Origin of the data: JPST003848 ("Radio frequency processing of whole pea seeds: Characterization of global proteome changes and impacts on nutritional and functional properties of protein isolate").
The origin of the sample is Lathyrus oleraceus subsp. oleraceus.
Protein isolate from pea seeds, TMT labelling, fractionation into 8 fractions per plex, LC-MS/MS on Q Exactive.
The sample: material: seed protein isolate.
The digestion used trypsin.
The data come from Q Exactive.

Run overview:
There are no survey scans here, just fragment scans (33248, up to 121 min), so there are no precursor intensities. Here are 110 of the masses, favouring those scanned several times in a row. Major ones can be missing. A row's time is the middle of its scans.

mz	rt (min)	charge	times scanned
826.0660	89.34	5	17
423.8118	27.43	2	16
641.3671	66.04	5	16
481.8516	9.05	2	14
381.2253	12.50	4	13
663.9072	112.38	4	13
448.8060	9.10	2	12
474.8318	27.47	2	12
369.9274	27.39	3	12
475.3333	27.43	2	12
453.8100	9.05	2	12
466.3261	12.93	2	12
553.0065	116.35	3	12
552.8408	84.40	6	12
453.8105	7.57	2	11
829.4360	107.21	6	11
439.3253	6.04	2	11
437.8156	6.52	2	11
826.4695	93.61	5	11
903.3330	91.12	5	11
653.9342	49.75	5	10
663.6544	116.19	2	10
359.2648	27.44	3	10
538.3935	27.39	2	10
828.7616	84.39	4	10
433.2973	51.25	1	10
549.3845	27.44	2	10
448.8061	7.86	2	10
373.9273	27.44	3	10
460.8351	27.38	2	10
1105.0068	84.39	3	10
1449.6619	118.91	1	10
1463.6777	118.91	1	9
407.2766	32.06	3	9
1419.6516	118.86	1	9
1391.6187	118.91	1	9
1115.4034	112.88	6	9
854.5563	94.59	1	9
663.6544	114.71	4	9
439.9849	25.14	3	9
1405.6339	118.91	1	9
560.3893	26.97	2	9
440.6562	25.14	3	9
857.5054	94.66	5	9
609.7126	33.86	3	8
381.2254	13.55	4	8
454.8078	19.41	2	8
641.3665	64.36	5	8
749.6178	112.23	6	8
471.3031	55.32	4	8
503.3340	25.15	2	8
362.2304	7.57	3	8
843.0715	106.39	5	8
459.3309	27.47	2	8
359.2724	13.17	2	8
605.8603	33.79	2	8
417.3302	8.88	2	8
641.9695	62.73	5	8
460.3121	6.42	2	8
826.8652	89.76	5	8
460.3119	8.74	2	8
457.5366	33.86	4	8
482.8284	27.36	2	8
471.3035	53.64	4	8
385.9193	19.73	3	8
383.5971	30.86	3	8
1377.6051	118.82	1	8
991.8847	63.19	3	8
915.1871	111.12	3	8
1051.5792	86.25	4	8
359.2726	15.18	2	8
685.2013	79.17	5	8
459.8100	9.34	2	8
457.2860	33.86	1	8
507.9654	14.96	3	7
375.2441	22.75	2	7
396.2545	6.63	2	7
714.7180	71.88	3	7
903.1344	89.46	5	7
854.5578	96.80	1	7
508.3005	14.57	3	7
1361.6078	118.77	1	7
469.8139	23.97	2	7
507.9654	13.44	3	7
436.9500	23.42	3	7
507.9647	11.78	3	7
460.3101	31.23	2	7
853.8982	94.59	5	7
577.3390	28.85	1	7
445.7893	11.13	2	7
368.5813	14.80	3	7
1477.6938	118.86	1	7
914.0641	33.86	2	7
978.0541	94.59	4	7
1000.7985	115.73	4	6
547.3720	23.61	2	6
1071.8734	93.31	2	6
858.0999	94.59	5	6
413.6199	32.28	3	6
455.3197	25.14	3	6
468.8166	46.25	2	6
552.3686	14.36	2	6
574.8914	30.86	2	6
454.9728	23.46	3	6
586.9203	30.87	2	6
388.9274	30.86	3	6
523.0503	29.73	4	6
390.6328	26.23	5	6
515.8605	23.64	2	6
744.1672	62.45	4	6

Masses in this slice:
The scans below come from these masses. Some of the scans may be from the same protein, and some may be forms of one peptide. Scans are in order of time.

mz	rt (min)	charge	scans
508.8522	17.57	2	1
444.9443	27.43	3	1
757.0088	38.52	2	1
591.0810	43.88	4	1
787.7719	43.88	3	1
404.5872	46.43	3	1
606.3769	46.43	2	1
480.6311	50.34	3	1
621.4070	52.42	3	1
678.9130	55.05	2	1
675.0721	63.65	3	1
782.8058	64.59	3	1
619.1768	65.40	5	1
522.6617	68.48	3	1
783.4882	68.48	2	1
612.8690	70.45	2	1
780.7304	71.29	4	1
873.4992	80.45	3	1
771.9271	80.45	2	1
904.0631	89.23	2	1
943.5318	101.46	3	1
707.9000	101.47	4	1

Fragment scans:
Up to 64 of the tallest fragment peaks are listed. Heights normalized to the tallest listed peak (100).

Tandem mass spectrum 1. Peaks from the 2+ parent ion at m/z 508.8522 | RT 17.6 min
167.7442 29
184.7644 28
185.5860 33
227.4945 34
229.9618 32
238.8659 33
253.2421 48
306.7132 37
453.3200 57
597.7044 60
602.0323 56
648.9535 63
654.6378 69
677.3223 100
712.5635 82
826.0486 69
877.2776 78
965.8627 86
Potential peptides: no reliable match

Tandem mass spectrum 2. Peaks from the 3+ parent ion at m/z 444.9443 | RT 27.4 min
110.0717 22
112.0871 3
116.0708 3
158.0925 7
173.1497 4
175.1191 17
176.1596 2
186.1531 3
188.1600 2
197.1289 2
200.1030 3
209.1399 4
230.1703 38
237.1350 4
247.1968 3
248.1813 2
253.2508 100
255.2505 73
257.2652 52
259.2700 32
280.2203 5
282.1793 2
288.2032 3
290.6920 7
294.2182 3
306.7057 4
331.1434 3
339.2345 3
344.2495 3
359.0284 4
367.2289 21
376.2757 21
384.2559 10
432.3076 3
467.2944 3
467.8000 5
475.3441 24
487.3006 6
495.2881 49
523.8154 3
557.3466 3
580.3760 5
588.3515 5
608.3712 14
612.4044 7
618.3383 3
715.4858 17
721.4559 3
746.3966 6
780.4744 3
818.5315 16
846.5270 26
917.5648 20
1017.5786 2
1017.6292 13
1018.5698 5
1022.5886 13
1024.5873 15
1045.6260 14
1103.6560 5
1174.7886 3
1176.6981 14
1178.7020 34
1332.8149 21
Potential peptides:
- [TMT6plex]-K[TMT6plex]QMAQIR (99%)
Protein: Cell division control protein 48 E (KIW84_061976, A0A9D5A326)
Fragment assignments: 112.0871 [imm. R-NH3] | 158.0925 [y1-NH3] | 175.1191 [y1] | 230.1703 [tag ion] | 288.2032 [y2] | 294.2182 [b1²⁺] | 487.3006 [y4] | 618.3383 [y5] | 715.4858 [b2] | 746.3966 [y6] | 818.5315 [a3] | 846.5270 [b3] | 917.5648 [b4] | 1017.6292 [a5] | 1045.6260 [b5] | 1332.8149 [prec]

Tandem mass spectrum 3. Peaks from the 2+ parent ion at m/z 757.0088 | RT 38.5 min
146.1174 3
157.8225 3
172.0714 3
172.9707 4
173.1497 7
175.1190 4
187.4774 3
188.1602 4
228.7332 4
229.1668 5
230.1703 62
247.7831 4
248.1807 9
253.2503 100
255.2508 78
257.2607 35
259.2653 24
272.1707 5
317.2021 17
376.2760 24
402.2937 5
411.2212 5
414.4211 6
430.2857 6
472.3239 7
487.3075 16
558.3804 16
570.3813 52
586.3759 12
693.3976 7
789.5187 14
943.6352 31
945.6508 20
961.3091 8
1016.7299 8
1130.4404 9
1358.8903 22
Potential peptides:
- [TMT6plex]-SIGVK[TMT6plex]PPK[TMT6plex] (98%)
Protein: Cell division control protein 48 E (KIW84_061976, A0A9D5A326)
Fragment assignments: 230.1703 [tag ion] | 317.2021 [b1] | 376.2760 [y1] | 402.2937 [a2] | 430.2857 [b2] | 472.3239 [b5²⁺] | 487.3075 [b3] | 558.3804 [a4] | 570.3813 [y3] | 586.3759 [b4] | 943.6352 [b5]

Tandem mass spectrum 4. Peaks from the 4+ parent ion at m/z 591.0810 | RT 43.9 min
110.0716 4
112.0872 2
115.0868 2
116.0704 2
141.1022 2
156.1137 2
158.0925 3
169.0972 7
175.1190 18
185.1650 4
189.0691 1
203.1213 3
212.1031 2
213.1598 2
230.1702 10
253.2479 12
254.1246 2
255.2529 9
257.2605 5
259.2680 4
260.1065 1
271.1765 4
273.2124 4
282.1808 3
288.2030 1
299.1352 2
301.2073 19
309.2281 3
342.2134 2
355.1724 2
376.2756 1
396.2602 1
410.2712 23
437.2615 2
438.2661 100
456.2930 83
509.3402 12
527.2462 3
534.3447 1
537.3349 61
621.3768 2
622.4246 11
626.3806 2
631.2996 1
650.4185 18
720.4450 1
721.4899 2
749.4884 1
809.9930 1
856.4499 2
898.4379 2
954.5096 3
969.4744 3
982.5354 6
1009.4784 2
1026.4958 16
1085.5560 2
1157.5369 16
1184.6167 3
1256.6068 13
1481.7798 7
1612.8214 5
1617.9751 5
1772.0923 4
Potential peptides:
- [TMT6plex]-AHVIVMGATNRPNSIDPALR (99%)
Protein: Cell division control protein 48 E (KIW84_061976, A0A9D5A326)
Fragment assignments: 110.0716 [imm. H] | 112.0872 [imm. R-NH3] | 141.1022 [int(PA-CO)] | 158.0925 [y1-NH3] | 169.0972 [int(PA)] | 175.1190 [y1] | 185.1650 [int(VI-CO)] | 189.0691 [int(MG)] | 212.1031 [int(PN)] | 213.1598 [int(VI)] | 230.1702 [tag ion] | 260.1065 [int(MGA)] | 271.1765 [y2-NH3] | 273.2124 [a1] | 282.1808 [int(PAL)] | 288.2030 [y2] | 299.1352 [int(PNS)] | 301.2073 [b1] | 342.2134 [y3-NH3] | 410.2712 [a2] | 438.2661 [b2] | 456.2930 [y4] | 509.3402 [a3] | 527.2462 [int(PNSID)] | 537.3349 [b3] | 622.4246 [a4] | 650.4185 [b4] | 721.4899 [a5] | 749.4884 [b5] | 856.4499 [y16²⁺] | 982.5354 [y9] | 1481.7798 [y14] | 1612.8214 [y15]

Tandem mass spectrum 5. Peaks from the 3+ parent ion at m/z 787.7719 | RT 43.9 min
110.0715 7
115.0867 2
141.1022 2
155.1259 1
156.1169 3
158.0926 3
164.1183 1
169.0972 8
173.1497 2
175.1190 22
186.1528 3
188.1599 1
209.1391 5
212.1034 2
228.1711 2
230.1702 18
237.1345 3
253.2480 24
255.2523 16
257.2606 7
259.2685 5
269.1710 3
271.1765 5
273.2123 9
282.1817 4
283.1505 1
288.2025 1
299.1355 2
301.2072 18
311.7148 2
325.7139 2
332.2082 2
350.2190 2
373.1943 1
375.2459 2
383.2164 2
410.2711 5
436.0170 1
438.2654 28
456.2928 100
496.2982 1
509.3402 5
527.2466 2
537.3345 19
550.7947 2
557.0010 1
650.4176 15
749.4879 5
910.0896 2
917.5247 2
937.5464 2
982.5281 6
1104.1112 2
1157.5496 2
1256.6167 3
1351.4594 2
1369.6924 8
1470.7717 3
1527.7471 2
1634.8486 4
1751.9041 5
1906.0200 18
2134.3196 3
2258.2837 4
The same neutral mass as scan 4, at another charge and at about the same time. The peaks in common include that scan's b2, b3, b4, b5, y1, y2, y4 and y9.
Potential peptides:
- [TMT6plex]-AHVIVMGATNRPNSIDPALR (99%)
Protein: Cell division control protein 48 E (KIW84_061976, A0A9D5A326)
Fragment assignments: 110.0715 [imm. H] | 141.1022 [int(PA-CO)] | 158.0926 [y1-NH3] | 169.0972 [int(PA)] | 175.1190 [y1] | 209.1391 [int(HV-CO)] | 212.1034 [int(PN)] | 230.1702 [tag ion] | 237.1345 [int(HV)] | 269.1710 [b3²⁺] | 271.1765 [y2-NH3] | 273.2123 [a1] | 282.1817 [int(PAL)] | 288.2025 [y2] | 299.1355 [int(PNS)] | 301.2072 [b1] | 325.7139 [b4²⁺] | 350.2190 [int(HVI)] | 375.2459 [b5²⁺] | 410.2711 [a2] | 438.2654 [b2] | 456.2928 [y4] | 509.3402 [a3] | 527.2466 [int(PNSID)] | 537.3345 [b3] | 650.4176 [b4] | 749.4879 [b5] | 937.5464 [b7] | 982.5281 [y9] | 1906.0200 [b16]

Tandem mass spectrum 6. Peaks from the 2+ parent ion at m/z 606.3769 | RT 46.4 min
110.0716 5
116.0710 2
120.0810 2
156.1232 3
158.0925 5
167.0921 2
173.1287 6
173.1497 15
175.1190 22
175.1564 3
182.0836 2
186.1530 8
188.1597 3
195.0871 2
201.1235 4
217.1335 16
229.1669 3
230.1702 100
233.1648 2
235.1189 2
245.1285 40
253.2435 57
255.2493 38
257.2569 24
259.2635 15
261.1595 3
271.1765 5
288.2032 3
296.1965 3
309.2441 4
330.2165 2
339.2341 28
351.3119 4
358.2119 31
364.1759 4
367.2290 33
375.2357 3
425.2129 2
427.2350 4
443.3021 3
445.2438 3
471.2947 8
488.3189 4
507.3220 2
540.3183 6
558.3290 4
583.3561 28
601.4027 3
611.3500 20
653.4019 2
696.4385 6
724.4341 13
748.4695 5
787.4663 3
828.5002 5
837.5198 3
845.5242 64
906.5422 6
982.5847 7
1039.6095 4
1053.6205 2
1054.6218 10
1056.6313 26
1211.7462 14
Potential peptides:
- [TMT6plex]-HPFILSIR (99%)
Protein: aminopyrimidine aminohydrolase (KIW84_040874, A0A9D4X6M2)
Fragment assignments: 110.0716 [imm. H] | 120.0810 [imm. F] | 158.0925 [y1-NH3] | 175.1190 [y1] | 230.1702 [tag ion] | 271.1765 [y2-NH3] | 288.2032 [y2] | 339.2341 [a1] | 358.2119 [y3-NH3] | 367.2290 [b1] | 375.2357 [y3] | 471.2947 [y4-NH3] | 488.3189 [y4] | 558.3290 [int(PFILS)] | 583.3561 [a3] | 601.4027 [y5] | 611.3500 [b3] | 696.4385 [a4] | 724.4341 [b4] | 748.4695 [y6] | 828.5002 [y7-NH3] | 837.5198 [b5] | 845.5242 [y7] | 906.5422 [b6-H2O] | 1211.7462 [prec]

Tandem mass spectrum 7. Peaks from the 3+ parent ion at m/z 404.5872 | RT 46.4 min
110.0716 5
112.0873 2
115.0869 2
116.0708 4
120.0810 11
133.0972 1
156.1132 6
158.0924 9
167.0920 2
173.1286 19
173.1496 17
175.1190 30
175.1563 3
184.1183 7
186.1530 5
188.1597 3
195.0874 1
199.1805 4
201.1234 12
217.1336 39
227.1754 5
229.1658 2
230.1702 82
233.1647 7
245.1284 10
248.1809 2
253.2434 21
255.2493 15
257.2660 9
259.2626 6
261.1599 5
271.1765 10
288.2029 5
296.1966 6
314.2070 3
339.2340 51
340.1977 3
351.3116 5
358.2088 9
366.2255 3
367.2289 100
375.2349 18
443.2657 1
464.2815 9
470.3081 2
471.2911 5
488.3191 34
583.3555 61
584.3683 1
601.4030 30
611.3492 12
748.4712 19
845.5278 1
Same neutral mass as scan 6, in a different charge state and at about the same time. Recurring here: that scan's b3, y1, y2, y3, y4, y5, y6 and y7.
Potential peptides:
- [TMT6plex]-HPFILSIR (99%)
Protein: aminopyrimidine aminohydrolase (KIW84_040874, A0A9D4X6M2)
Fragment assignments: 110.0716 [imm. H] | 112.0873 [imm. R-NH3] | 120.0810 [imm. F] | 158.0924 [y1-NH3] | 173.1286 [int(LS-CO)] | 175.1190 [y1] | 184.1183 [b1²⁺] | 199.1805 [int(IL-CO)] | 201.1234 [int(LS)] | 217.1336 [int(PF-CO)] | 227.1754 [int(IL)] | 230.1702 [tag ion] | 233.1647 [int(FI-CO)] | 245.1284 [int(PF)] | 261.1599 [int(FI)] | 271.1765 [y2-NH3] | 288.2029 [y2] | 296.1966 [int(ILS-H2O)] | 314.2070 [int(ILS)] | 339.2340 [a1] | 358.2088 [y3-NH3] | 366.2255 [y6-NH3²⁺] | 367.2289 [b1] | 375.2349 [y3] | 464.2815 [b2] | 470.3081 [y4-H2O] | 471.2911 [y4-NH3] | 488.3191 [y4] | 583.3555 [a3] | 601.4030 [y5] | 611.3492 [b3] | 748.4712 [y6] | 845.5278 [y7]

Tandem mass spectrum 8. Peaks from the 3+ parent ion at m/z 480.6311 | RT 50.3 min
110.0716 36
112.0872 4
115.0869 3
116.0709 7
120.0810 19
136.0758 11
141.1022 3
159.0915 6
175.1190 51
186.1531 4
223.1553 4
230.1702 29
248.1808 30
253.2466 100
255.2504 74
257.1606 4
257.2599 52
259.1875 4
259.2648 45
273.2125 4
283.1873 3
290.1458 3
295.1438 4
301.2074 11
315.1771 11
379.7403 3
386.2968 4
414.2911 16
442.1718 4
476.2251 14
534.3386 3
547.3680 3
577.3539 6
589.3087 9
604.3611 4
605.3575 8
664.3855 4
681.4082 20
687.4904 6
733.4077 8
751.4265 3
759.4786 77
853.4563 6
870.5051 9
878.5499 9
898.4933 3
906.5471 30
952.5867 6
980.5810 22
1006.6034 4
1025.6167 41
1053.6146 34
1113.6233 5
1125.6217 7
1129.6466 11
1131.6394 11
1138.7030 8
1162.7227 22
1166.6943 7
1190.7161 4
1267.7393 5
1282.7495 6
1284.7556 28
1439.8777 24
Potential peptides:
- [TMT6plex]-K[TMT6plex]GDFFLVR (99%)
Protein: Cell division control protein 48 E (KIW84_061976, A0A9D5A326)
Fragment assignments: 112.0872 [imm. R-NH3] | 120.0810 [imm. F] | 175.1190 [y1] | 230.1702 [tag ion] | 257.1606 [y2-NH3] | 534.3386 [y4] | 664.3855 [y5-NH3] | 681.4082 [y5] | 759.4786 [b3] | 853.4563 [y7] | 878.5499 [a4] | 906.5471 [b4] | 1025.6167 [a5] | 1053.6146 [b5] | 1138.7030 [a6] | 1166.6943 [b6] | 1439.8777 [prec]

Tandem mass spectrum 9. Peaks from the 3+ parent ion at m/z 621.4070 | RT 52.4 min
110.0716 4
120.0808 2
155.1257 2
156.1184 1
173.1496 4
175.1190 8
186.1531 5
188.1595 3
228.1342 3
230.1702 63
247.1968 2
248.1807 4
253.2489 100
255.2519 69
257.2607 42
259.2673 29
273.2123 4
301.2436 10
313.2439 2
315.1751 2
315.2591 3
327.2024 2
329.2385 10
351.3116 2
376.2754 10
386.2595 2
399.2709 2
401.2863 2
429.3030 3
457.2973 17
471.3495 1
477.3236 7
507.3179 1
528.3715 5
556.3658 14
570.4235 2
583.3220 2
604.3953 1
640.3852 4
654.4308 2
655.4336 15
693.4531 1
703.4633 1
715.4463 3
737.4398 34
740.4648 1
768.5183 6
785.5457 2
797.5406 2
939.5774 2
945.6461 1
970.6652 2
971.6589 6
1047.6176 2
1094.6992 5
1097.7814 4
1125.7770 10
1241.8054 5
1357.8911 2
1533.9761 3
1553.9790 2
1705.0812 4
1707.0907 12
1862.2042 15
Potential peptides:
- [TMT6plex]-VQVVLK[TMT6plex]PYTK[TMT6plex] (99%)
Protein: Uncharacterized protein (KIW84_050848, A0A9D4WKU0)
Fragment assignments: 230.1702 [tag ion] | 301.2436 [a1] | 327.2024 [int(QVV)] | 329.2385 [b1] | 376.2754 [y1] | 429.3030 [a2] | 457.2973 [b2] | 477.3236 [y2] | 528.3715 [a3] | 556.3658 [b3] | 604.3953 [y6²⁺] | 640.3852 [y3] | 655.4336 [b4] | 693.4531 [b8²⁺] | 703.4633 [y8²⁺] | 737.4398 [y4] | 768.5183 [b5] | 1094.6992 [y5] | 1097.7814 [a6] | 1125.7770 [b6] | 1533.9761 [y9] | 1862.2042 [prec]

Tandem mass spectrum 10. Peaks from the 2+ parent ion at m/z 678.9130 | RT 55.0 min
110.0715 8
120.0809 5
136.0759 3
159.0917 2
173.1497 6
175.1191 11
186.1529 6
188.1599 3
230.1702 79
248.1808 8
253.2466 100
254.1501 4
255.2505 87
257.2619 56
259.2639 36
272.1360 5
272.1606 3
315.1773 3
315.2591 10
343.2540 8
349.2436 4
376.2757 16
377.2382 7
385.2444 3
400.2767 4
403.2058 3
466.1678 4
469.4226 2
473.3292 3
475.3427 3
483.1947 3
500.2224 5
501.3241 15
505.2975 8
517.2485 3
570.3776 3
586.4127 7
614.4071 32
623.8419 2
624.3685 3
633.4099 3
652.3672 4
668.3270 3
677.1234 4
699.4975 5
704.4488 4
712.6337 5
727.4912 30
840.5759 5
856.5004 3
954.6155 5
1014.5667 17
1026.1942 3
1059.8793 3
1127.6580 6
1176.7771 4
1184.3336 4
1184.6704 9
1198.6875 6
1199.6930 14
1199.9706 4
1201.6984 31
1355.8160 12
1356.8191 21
Potential peptides:
- [TMT6plex]-LGTLLINNNR (99%)
Protein: U2A'/phosphoprotein 32 family A C-terminal domain-containing protein (KIW84_011342, A0A9D5BEG5)
Fragment assignments: 175.1191 [y1] | 230.1702 [tag ion] | 254.1501 [int(GTL-H2O)] | 272.1360 [y2-NH3] | 272.1606 [int(GTL)] | 315.2591 [a1] | 343.2540 [b1] | 385.2444 [int(GTLL)] | 400.2767 [b2] | 403.2058 [y3] | 473.3292 [a3] | 500.2224 [y4-NH3] | 501.3241 [b3] | 517.2485 [y4] | 586.4127 [a4] | 614.4071 [b4] | 699.4975 [a5] | 727.4912 [b5] | 840.5759 [b6] | 856.5004 [y7] | 954.6155 [b7] | 1014.5667 [y9] | 1356.8191 [prec]

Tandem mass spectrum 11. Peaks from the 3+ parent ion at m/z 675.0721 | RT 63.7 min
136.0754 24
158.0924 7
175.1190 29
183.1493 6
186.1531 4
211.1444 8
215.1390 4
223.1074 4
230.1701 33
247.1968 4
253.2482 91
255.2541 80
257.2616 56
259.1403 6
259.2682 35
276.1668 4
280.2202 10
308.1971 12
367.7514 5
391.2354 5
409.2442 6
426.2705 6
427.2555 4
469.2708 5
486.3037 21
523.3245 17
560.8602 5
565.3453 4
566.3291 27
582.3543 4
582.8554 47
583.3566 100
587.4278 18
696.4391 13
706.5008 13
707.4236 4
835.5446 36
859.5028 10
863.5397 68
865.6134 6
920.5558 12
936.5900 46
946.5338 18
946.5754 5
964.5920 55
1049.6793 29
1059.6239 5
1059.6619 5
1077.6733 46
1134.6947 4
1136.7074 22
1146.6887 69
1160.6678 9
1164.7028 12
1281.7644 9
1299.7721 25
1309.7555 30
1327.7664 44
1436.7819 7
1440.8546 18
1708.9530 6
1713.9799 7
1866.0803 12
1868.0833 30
Potential peptides:
- [TMT6plex]-K[TMT6plex]FETLSYLPPLTR (99%)
Protein: Ribulose bisphosphate carboxylase small subunit, chloroplastic 3 (RBCS.3A, P07689) (or a close relative)
Fragment assignments: 136.0754 [imm. Y] | 158.0924 [y1-NH3] | 175.1190 [y1] | 183.1493 [int(LP-CO)] | 211.1444 [int(LP)] | 215.1390 [int(TL)] | 230.1701 [tag ion] | 259.1403 [y2-NH3] | 276.1668 [y2] | 308.1971 [int(LPP)] | 367.7514 [b2²⁺] | 409.2442 [int(PPLT)] | 486.3037 [y4] | 565.3453 [y5-H2O] | 566.3291 [y5-NH3] | 582.8554 [b6²⁺] | 583.3566 [y5] | 587.4278 [b1] | 696.4391 [y6] | 706.5008 [a2] | 835.5446 [a3] | 859.5028 [y7] | 863.5397 [b3] | 936.5900 [a4] | 946.5338 [y8] | 946.5754 [b4-H2O] | 964.5920 [b4] | 1049.6793 [a5] | 1059.6239 [y9] | 1059.6619 [b5-H2O] | 1077.6733 [b5] | 1136.7074 [a6] | 1146.6887 [b6-H2O] | 1160.6678 [y10] | 1164.7028 [b6] | 1299.7721 [a7] | 1309.7555 [b7-H2O] | 1327.7664 [b7] | 1436.7819 [y12] | 1440.8546 [b8]

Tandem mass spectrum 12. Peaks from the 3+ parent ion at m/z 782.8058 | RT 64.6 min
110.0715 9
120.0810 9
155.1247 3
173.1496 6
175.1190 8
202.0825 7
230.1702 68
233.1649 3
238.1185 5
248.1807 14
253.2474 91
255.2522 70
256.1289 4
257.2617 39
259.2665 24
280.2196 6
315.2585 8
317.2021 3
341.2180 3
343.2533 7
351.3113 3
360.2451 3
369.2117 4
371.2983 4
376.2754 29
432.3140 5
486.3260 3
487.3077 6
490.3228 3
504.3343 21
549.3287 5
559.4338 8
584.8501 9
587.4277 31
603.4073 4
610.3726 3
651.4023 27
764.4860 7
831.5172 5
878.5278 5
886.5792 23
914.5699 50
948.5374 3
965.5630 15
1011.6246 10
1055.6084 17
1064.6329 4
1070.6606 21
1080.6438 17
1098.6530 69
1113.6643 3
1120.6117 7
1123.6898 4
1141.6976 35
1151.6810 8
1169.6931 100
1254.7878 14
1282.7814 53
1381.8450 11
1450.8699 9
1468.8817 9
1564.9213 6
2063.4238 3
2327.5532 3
Potential peptides:
- [TMT6plex]-K[TMT6plex]PTEPSALVSNLFQK[TMT6plex] (99%)
Protein: Uncharacterized protein (KIW84_051833, A0A9D4WM31)
Fragment assignments: 120.0810 [imm. F] | 202.0825 [int(SN)] | 230.1702 [tag ion] | 238.1185 [int(PSA-H2O)] | 256.1289 [int(PSA)] | 369.2117 [int(PSAL)] | 376.2754 [y1] | 486.3260 [y2-H2O] | 487.3077 [y2-NH3] | 504.3343 [y2] | 559.4338 [a1] | 587.4277 [b1] | 651.4023 [y3] | 764.4860 [y4] | 878.5278 [y5] | 886.5792 [a4] | 914.5699 [b4] | 948.5374 [y6-NH3] | 965.5630 [y6] | 1011.6246 [b5] | 1064.6329 [y7] | 1070.6606 [a6] | 1080.6438 [b6-H2O] | 1098.6530 [b6] | 1141.6976 [a7] | 1151.6810 [b7-H2O] | 1169.6931 [b7] | 1254.7878 [a8] | 1282.7814 [b8] | 1381.8450 [b9] | 1450.8699 [b10-H2O] | 1468.8817 [b10] | 1564.9213 [b11-H2O]

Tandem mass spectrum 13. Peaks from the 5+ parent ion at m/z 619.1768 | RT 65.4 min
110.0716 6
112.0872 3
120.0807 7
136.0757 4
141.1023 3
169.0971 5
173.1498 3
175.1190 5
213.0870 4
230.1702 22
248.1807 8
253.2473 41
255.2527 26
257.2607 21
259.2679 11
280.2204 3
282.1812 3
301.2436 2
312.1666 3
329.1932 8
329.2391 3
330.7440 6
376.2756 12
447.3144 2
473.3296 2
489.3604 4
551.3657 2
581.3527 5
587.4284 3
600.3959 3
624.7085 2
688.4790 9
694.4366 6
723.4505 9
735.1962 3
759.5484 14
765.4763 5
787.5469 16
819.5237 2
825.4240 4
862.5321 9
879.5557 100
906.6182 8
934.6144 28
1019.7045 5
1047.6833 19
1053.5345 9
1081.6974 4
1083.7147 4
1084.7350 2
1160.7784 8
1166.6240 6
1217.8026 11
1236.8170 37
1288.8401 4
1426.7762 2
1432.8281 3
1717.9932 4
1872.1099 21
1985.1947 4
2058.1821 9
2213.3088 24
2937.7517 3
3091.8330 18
Potential peptides:
- [TMT6plex]-K[TMT6plex]TVFIIGATNRPDIIDPALLRPGR (99%)
Protein: Cell division control protein 48 E (KIW84_061976, A0A9D5A326)
Fragment assignments: 112.0872 [imm. R-NH3] | 120.0807 [imm. F] | 141.1023 [int(PA-CO)] | 169.0971 [int(PA)] | 175.1190 [y1] | 213.0870 [int(PD)] | 230.1702 [tag ion] | 282.1812 [int(PAL)] | 312.1666 [y3-NH3] | 329.1932 [y3] | 551.3657 [int(PALLR)] | 581.3527 [y5-NH3] | 587.4284 [b1] | 600.3959 [b7-H2O²⁺] | 624.7085 [b13³⁺] | 688.4790 [b2] | 694.4366 [y6-NH3] | 759.5484 [a3] | 765.4763 [y7-NH3] | 787.5469 [b3] | 862.5321 [y8-NH3] | 879.5557 [y8] | 906.6182 [a4] | 934.6144 [b4] | 1160.7784 [b6] | 1217.8026 [b7] | 1288.8401 [b8] | 1432.8281 [y13] | 1872.1099 [b13] | 1985.1947 [b14] | 2213.3088 [b16] | 3091.8330 [prec]

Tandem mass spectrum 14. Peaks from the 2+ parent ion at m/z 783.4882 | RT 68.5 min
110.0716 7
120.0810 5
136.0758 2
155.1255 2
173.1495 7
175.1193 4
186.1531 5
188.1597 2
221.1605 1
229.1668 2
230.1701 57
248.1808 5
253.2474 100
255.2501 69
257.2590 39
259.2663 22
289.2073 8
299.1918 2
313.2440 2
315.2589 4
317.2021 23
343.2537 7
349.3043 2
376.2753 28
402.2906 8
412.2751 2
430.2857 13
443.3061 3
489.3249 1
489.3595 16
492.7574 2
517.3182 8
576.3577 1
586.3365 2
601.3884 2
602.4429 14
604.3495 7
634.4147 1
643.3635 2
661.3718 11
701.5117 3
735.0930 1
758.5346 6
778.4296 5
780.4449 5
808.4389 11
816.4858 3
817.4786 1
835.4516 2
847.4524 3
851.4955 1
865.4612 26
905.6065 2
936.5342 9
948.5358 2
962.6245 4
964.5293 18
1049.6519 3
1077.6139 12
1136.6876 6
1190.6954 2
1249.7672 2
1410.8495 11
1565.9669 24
Potential peptides:
- [TMT6plex]-SISSGFGVLLK[TMT6plex] (99%)
Protein: Mitochondrial phosphate carrier protein 3 (KIW84_033143, A0A9D5AZK3)
Fragment assignments: 120.0810 [imm. F] | 230.1701 [tag ion] | 289.2073 [a1] | 317.2021 [b1] | 376.2753 [y1] | 402.2906 [a2] | 412.2751 [b2-H2O] | 430.2857 [b2] | 489.3249 [a3] | 489.3595 [y2] | 517.3182 [b3] | 576.3577 [a4] | 586.3365 [b4-H2O] | 602.4429 [y3] | 604.3495 [b4] | 643.3635 [b5-H2O] | 661.3718 [b5] | 701.5117 [y4] | 758.5346 [y5] | 780.4449 [a6] | 808.4389 [b6] | 847.4524 [b7-H2O] | 865.4612 [b7] | 905.6065 [y6] | 936.5342 [a8] | 962.6245 [y7] | 964.5293 [b8] | 1049.6519 [y8] | 1077.6139 [b9] | 1136.6876 [y9] | 1190.6954 [b10] | 1249.7672 [y10] | 1565.9669 [prec]

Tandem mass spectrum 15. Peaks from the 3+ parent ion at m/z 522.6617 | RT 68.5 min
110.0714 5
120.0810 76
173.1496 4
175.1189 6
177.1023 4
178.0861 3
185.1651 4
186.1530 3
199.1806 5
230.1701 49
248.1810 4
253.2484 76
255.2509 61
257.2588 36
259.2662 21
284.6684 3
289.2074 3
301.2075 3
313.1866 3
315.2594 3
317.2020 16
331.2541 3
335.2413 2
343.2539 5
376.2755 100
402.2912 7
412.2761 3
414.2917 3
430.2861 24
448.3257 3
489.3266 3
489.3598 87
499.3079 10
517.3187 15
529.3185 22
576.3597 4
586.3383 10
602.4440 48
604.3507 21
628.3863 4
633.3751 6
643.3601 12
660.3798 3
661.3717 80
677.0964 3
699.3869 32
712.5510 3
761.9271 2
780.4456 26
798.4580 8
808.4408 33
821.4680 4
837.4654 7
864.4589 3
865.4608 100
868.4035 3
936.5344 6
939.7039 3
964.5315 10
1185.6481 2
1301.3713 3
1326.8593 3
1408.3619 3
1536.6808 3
The same neutral mass as scan 14, in a different charge state and at about the same time. The peaks in common include that scan's b4, b5, b6, b7, b8, y1, y2 and y3.
Potential peptides:
- [TMT6plex]-SISSGFGVLLK[TMT6plex] (99%)
Protein: Mitochondrial phosphate carrier protein 3 (KIW84_033143, A0A9D5AZK3)
Fragment assignments: 120.0810 [imm. F] | 230.1701 [tag ion] | 289.2074 [a1] | 317.2020 [b1] | 376.2755 [y1] | 402.2912 [a2] | 412.2761 [b2-H2O] | 430.2861 [b2] | 489.3266 [a3] | 489.3598 [y2] | 499.3079 [b3-H2O] | 517.3187 [b3] | 576.3597 [a4] | 586.3383 [b4-H2O] | 602.4440 [y3] | 604.3507 [b4] | 633.3751 [a5] | 643.3601 [b5-H2O] | 661.3717 [b5] | 780.4456 [a6] | 808.4408 [b6] | 837.4654 [a7] | 865.4608 [b7] | 936.5344 [a8] | 964.5315 [b8]

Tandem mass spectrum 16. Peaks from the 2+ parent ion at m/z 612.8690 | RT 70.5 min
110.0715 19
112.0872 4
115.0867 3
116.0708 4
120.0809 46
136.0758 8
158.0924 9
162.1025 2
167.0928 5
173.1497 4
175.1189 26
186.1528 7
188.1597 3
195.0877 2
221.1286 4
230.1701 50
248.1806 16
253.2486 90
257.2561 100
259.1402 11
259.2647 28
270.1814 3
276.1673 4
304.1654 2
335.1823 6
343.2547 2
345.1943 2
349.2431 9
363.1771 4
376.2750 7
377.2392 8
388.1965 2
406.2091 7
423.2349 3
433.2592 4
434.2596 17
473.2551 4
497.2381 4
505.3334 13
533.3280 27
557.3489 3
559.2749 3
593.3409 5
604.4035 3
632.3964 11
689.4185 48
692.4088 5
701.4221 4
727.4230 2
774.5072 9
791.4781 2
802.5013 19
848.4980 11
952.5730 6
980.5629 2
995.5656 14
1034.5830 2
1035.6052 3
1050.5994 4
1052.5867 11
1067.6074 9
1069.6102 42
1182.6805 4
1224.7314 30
Potential peptides:
- [TMT6plex]-FGVVGLFTR (99%)
Protein: Mitochondrial phosphate carrier protein 3 (KIW84_033143, A0A9D5AZK3)
Fragment assignments: 112.0872 [imm. R-NH3] | 120.0809 [imm. F] | 158.0924 [y1-NH3] | 175.1189 [y1] | 230.1701 [tag ion] | 259.1402 [y2-NH3] | 270.1814 [int(VGL)] | 276.1673 [y2] | 349.2431 [a1] | 377.2392 [b1] | 406.2091 [y3-NH3] | 423.2349 [y3] | 434.2596 [b2] | 505.3334 [a3] | 533.3280 [b3] | 593.3409 [y5] | 604.4035 [a4] | 632.3964 [b4] | 689.4185 [b5] | 692.4088 [y6] | 774.5072 [a6] | 791.4781 [y7] | 802.5013 [b6] | 848.4980 [y8] | 1224.7314 [prec]

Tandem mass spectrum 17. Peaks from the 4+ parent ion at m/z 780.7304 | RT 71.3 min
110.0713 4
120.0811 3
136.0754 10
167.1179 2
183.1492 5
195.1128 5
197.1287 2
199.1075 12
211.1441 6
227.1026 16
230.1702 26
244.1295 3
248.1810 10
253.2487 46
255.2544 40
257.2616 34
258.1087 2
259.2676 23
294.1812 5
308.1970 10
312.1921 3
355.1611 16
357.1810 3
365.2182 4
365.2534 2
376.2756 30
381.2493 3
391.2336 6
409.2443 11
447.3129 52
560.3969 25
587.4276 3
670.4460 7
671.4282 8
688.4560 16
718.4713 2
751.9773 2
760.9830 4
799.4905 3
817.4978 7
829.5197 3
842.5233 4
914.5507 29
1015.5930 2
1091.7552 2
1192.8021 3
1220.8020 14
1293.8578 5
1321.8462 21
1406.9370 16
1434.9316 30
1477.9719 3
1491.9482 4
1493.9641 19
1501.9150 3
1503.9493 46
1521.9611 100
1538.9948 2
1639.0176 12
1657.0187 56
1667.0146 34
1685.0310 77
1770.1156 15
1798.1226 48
Potential peptides:
- [TMT6plex]-K[TMT6plex]K[TMT6plex]FETLSYLPPLTPEQLAK[TMT6plex] (99%)
Protein: a variant or close relative of Ribulose bisphosphate carboxylase small subunit, chloroplastic 3 (RBCS.3A, P07689)
Fragment assignments: 120.0811 [imm. F] | 136.0754 [imm. Y] | 167.1179 [int(PP-CO)] | 183.1492 [int(LP-CO)] | 195.1128 [int(PP)] | 199.1075 [int(TP)] | 211.1441 [int(LP)] | 227.1026 [int(PE)] | 230.1702 [tag ion] | 258.1087 [int(EQ)] | 294.1812 [int(PLT-H2O)] | 308.1970 [int(LPP)] | 312.1921 [int(PLT)] | 355.1611 [int(PEQ)] | 376.2756 [y1] | 409.2443 [int(PPLT)] | 447.3129 [y2] | 560.3969 [y3] | 587.4276 [b1] | 670.4460 [y4-H2O] | 671.4282 [y4-NH3] | 688.4560 [y4] | 799.4905 [y5-H2O] | 817.4978 [y5] | 914.5507 [y6] | 1015.5930 [y7] | 1091.7552 [b3] | 1192.8021 [a4] | 1220.8020 [b4] | 1293.8578 [a5] | 1321.8462 [b5] | 1406.9370 [a6] | 1434.9316 [b6] | 1493.9641 [a7] | 1503.9493 [b7-H2O] | 1521.9611 [b7] | 1657.0187 [a8] | 1667.0146 [b8-H2O] | 1685.0310 [b8] | 1770.1156 [a9] | 1798.1226 [b9]

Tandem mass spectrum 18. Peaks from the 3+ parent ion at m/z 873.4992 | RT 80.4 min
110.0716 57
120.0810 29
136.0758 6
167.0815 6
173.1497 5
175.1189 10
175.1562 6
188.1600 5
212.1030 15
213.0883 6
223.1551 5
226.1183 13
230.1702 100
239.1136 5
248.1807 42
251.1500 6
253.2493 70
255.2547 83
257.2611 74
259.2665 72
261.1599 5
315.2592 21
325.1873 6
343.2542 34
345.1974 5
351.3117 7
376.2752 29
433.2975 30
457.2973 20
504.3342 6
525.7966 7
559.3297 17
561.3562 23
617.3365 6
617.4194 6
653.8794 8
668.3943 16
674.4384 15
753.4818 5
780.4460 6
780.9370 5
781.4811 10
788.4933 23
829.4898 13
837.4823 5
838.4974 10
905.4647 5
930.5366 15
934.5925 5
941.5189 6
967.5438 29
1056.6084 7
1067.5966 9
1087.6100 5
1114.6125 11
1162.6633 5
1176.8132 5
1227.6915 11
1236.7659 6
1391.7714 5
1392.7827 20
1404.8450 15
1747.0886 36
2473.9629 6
Potential peptides:
- [TMT6plex]-INPNIGEFLPNLHTLVLTNNR (90%)
Protein: U2A'/phosphoprotein 32 family A C-terminal domain-containing protein (KIW84_011342, A0A9D5BEG5)
Fragment assignments: 110.0716 [imm. H] | 120.0810 [imm. F] | 175.1189 [y1] | 230.1702 [tag ion] | 315.2592 [a1] | 325.1873 [int(PNI)] | 343.2542 [b1] | 457.2973 [b2] | 617.3365 [y5] | 668.3943 [b4] | 753.4818 [a5] | 781.4811 [b5] | 829.4898 [y7] | 838.4974 [b6] | 930.5366 [y8] | 967.5438 [b7] | 1067.5966 [y9] | 1114.6125 [b8] | 1162.6633 [y10-H2O] | 1227.6915 [b9] | 1391.7714 [y12]

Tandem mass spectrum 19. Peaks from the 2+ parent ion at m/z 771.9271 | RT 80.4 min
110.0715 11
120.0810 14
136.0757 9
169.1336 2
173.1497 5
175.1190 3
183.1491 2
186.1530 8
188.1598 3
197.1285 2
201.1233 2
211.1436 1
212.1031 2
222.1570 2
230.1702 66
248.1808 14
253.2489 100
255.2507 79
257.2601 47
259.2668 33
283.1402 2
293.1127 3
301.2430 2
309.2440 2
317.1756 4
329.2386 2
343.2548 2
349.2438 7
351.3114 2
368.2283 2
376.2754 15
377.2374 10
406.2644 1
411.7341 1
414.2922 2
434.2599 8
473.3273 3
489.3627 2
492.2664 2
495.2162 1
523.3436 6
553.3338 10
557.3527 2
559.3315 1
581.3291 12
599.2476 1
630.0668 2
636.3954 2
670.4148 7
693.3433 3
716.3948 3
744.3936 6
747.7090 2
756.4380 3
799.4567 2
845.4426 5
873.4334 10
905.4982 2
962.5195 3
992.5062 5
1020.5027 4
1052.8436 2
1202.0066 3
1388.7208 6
Potential peptides:
- [TMT6plex]-FGFYEFFK[TMT6plex] (99%)
Protein: Mitochondrial phosphate carrier protein 3 (KIW84_033143, A0A9D5AZK3)
Fragment assignments: 120.0810 [imm. F] | 136.0757 [imm. Y] | 230.1702 [tag ion] | 349.2438 [a1] | 376.2754 [y1] | 377.2374 [b1] | 406.2644 [a2] | 434.2599 [b2] | 523.3436 [y2] | 553.3338 [a3] | 581.3291 [b3] | 670.4148 [y3] | 716.3948 [a4] | 744.3936 [b4] | 799.4567 [y4] | 845.4426 [a5] | 873.4334 [b5] | 962.5195 [y5] | 992.5062 [a6] | 1020.5027 [b6]

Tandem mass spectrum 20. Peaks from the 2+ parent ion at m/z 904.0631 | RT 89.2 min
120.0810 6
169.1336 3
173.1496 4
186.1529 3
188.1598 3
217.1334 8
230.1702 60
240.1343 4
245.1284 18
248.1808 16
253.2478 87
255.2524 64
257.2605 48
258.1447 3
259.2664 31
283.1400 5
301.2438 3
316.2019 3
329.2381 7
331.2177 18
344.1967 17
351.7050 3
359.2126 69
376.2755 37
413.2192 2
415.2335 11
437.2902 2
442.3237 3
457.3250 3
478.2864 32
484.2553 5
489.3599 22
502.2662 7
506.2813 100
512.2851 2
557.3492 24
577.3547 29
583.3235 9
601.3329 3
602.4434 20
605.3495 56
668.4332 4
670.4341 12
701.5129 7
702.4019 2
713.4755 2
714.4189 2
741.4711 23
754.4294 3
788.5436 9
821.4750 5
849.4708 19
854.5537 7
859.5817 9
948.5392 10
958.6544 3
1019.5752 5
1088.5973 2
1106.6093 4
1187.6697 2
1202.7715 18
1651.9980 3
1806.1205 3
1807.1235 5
Potential peptides:
- [TMT6plex]-EFVPFVASVLIK[TMT6plex] (99%)
Protein: aminopyrimidine aminohydrolase (KIW84_040874, A0A9D4X6M2)
Fragment assignments: 120.0810 [imm. F] | 217.1334 [int(PF-CO)] | 230.1702 [tag ion] | 240.1343 [int(VAS-H2O)] | 245.1284 [int(PF)] | 258.1447 [int(VAS)] | 331.2177 [a1] | 344.1967 [int(FVP)] | 359.2126 [b1] | 376.2755 [y1] | 415.2335 [int(PFVA)] | 478.2864 [a2] | 489.3599 [y2] | 502.2662 [int(PFVAS)] | 506.2813 [b2] | 577.3547 [a3] | 601.3329 [int(PFVASV)] | 602.4434 [y3] | 605.3495 [b3] | 701.5129 [y4] | 702.4019 [b4] | 788.5436 [y5] | 821.4750 [a5] | 849.4708 [b5] | 859.5817 [y6] | 948.5392 [b6] | 958.6544 [y7] | 1019.5752 [b7] | 1088.5973 [b8-H2O] | 1106.6093 [b8] | 1187.6697 [b9-H2O] | 1202.7715 [y9] | 1807.1235 [prec]

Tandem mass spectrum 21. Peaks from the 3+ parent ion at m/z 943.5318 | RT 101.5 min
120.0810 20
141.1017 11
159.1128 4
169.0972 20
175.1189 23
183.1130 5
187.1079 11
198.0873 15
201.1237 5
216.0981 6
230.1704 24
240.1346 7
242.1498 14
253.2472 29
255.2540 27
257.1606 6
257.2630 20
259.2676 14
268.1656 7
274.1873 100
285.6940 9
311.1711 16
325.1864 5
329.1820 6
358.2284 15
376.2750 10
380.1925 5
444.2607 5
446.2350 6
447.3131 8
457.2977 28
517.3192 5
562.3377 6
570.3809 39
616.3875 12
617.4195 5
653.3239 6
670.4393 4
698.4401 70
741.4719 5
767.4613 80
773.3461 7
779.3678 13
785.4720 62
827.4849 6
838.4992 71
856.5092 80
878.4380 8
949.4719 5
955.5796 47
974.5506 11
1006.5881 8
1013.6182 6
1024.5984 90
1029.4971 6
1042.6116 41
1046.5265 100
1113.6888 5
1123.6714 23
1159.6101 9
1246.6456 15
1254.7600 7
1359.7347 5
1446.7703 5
Potential peptides:
- [TMT6plex]-QVLQSAVSVLQSLSIPAVGFEGDVR (99%)
Protein: 2,4-dienoyl-CoA reductase [(3E)-enoyl-CoA-producing] (KIW84_044281, A0A9D5AV80)
Fragment assignments: 120.0810 [imm. F] | 141.1017 [int(PA-CO)] | 159.1128 [int(VS-CO)] | 169.0972 [int(PA)] | 175.1189 [y1] | 183.1130 [int(SL-H2O)] | 187.1079 [int(VS)] | 198.0873 [int(QS-H2O)] | 201.1237 [int(SL)] | 216.0981 [int(QS)] | 230.1704 [tag ion] | 242.1498 [int(LQ)] | 257.1606 [y2-NH3] | 268.1656 [int(PAV)] | 274.1873 [y2] | 311.1711 [int(LQS-H2O)] | 325.1864 [int(PAVG)] | 329.1820 [int(LQS)] | 358.2284 [b1] | 446.2350 [y4] | 457.2977 [b2] | 570.3809 [b3] | 698.4401 [b4] | 767.4613 [b5-H2O] | 779.3678 [y7] | 785.4720 [b5] | 838.4992 [b6-H2O] | 856.5092 [b6] | 878.4380 [y8] | 949.4719 [y9] | 955.5796 [b7] | 1024.5984 [b8-H2O] | 1029.4971 [y10-NH3] | 1042.6116 [b8] | 1046.5265 [y10] | 1123.6714 [b9-H2O] | 1159.6101 [y11] | 1246.6456 [y12] | 1254.7600 [b10] | 1359.7347 [y13] | 1446.7703 [y14]

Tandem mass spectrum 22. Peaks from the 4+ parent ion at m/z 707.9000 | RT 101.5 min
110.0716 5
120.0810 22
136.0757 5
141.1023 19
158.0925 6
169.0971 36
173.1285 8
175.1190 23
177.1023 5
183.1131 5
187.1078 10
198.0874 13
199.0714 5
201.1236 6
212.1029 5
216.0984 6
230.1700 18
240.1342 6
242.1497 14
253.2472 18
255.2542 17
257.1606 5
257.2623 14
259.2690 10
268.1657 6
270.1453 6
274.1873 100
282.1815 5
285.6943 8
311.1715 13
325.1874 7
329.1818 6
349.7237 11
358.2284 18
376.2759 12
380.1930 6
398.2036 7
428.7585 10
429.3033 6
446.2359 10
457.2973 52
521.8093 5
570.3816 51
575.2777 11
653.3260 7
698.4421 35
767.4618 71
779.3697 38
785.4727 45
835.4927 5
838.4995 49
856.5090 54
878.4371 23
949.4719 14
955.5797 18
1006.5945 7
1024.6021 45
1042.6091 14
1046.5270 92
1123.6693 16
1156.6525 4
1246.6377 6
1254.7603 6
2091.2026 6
Same neutral mass as scan 21, at another charge and at about the same time. The peaks in common include that scan's y1, y2, y4, y7, y8, y9, y10 and y12.
Potential peptides:
- [TMT6plex]-QVLQSAVSVLQSLSIPAVGFEGDVR (99%)
Protein: 2,4-dienoyl-CoA reductase [(3E)-enoyl-CoA-producing] (KIW84_044281, A0A9D5AV80)
Fragment assignments: 120.0810 [imm. F] | 141.1023 [int(PA-CO)] | 158.0925 [y1-NH3] | 169.0971 [int(PA)] | 173.1285 [int(SL-CO)] | 175.1190 [y1] | 183.1131 [int(SL-H2O)] | 187.1078 [int(VS)] | 198.0874 [int(QS-H2O)] | 201.1236 [int(SL)] | 216.0984 [int(QS)] | 230.1700 [tag ion] | 242.1497 [int(LQ)] | 257.1606 [y2-NH3] | 268.1657 [int(PAV)] | 274.1873 [y2] | 282.1815 [int(IPA)] | 311.1715 [int(LQS-H2O)] | 325.1874 [int(PAVG)] | 329.1818 [int(LQS)] | 358.2284 [b1] | 429.3033 [a2] | 446.2359 [y4] | 457.2973 [b2] | 570.3816 [b3] | 575.2777 [y5] | 698.4421 [b4] | 767.4618 [b5-H2O] | 779.3697 [y7] | 785.4727 [b5] | 838.4995 [b6-H2O] | 856.5090 [b6] | 878.4371 [y8] | 949.4719 [y9] | 955.5797 [b7] | 1024.6021 [b8-H2O] | 1042.6091 [b8] | 1046.5270 [y10] | 1123.6693 [b9-H2O] | 1246.6377 [y12] | 1254.7603 [b10]

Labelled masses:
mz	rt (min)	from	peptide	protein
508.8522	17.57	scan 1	unlabelled	-
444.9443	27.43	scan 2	[TMT6plex]-K[TMT6plex]QMAQIR	Cell division control protein 48 E (A0A9D5A326)
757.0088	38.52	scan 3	[TMT6plex]-SIGVK[TMT6plex]PPK[TMT6plex]	Cell division control protein 48 E (A0A9D5A326)
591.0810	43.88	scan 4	[TMT6plex]-AHVIVMGATNRPNSIDPALR	Cell division control protein 48 E (A0A9D5A326)
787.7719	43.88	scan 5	[TMT6plex]-AHVIVMGATNRPNSIDPALR	Cell division control protein 48 E (A0A9D5A326)
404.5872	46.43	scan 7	[TMT6plex]-HPFILSIR	aminopyrimidine aminohydrolase (A0A9D4X6M2)
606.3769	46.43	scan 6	[TMT6plex]-HPFILSIR	aminopyrimidine aminohydrolase (A0A9D4X6M2)
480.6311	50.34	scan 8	[TMT6plex]-K[TMT6plex]GDFFLVR	Cell division control protein 48 E (A0A9D5A326)
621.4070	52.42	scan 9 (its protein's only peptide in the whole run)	[TMT6plex]-VQVVLK[TMT6plex]PYTK[TMT6plex]	Uncharacterized protein (A0A9D4WKU0) (rests on one peptide)
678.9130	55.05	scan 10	[TMT6plex]-LGTLLINNNR	U2A'/phosphoprotein 32 family A C-terminal domain-containing protein (A0A9D5BEG5)
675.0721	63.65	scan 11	[TMT6plex]-K[TMT6plex]FETLSYLPPLTR	RBCS.3A (or a close relative)
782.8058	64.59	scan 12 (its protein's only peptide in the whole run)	[TMT6plex]-K[TMT6plex]PTEPSALVSNLFQK[TMT6plex]	Uncharacterized protein (A0A9D4WM31) (rests on one peptide)
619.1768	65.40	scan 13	[TMT6plex]-K[TMT6plex]TVFIIGATNRPDIIDPALLRPGR	Cell division control protein 48 E (A0A9D5A326)
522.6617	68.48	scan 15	[TMT6plex]-SISSGFGVLLK[TMT6plex]	Mitochondrial phosphate carrier protein 3 (A0A9D5AZK3)
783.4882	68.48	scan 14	[TMT6plex]-SISSGFGVLLK[TMT6plex]	Mitochondrial phosphate carrier protein 3 (A0A9D5AZK3)
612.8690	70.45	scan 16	[TMT6plex]-FGVVGLFTR	Mitochondrial phosphate carrier protein 3 (A0A9D5AZK3)
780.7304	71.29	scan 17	[TMT6plex]-K[TMT6plex]K[TMT6plex]FETLSYLPPLTPEQLAK[TMT6plex]	a variant or close relative of RBCS.3A
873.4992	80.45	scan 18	[TMT6plex]-INPNIGEFLPNLHTLVLTNNR	U2A'/phosphoprotein 32 family A C-terminal domain-containing protein (A0A9D5BEG5)
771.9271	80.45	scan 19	[TMT6plex]-FGFYEFFK[TMT6plex]	Mitochondrial phosphate carrier protein 3 (A0A9D5AZK3)
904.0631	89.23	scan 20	[TMT6plex]-EFVPFVASVLIK[TMT6plex]	aminopyrimidine aminohydrolase (A0A9D4X6M2)
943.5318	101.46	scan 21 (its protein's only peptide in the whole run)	[TMT6plex]-QVLQSAVSVLQSLSIPAVGFEGDVR	2,4-dienoyl-CoA reductase [(3E)-enoyl-CoA-producing] (A0A9D5AV80) (rests on one peptide)
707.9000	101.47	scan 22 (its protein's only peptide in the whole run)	[TMT6plex]-QVLQSAVSVLQSLSIPAVGFEGDVR	2,4-dienoyl-CoA reductase [(3E)-enoyl-CoA-producing] (A0A9D5AV80) (rests on one peptide)

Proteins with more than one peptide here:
- Scans 2, 3, 4, 5, 8 and 13: 5 peptides of Cell division control protein 48 E (KIW84_061976, A0A9D5A326). These scans cover residues 153-160, 215-221, 236-243, 343-362 and 619-642 of its 808 residues.
- Scans 6, 7 and 20: 2 peptides of aminopyrimidine aminohydrolase (KIW84_040874, A0A9D4X6M2). These scans cover residues 27-34 and 56-67 of its 224 residues.
- Scans 10 and 18: 2 peptides of U2A'/phosphoprotein 32 family A C-terminal domain-containing protein (KIW84_011342, A0A9D5BEG5). These scans cover residues 104-113 and 117-137 of its 318 residues.
- Scans 11 and 17: 2 peptides of Ribulose bisphosphate carboxylase small subunit, chloroplastic 3 (RBCS.3A, P07689) or of its close relatives.
- Scans 14, 15, 16 and 19: 3 peptides of Mitochondrial phosphate carrier protein 3 (KIW84_033143, A0A9D5AZK3). These scans cover residues 109-119, 145-152 and 313-321 of its 365 residues.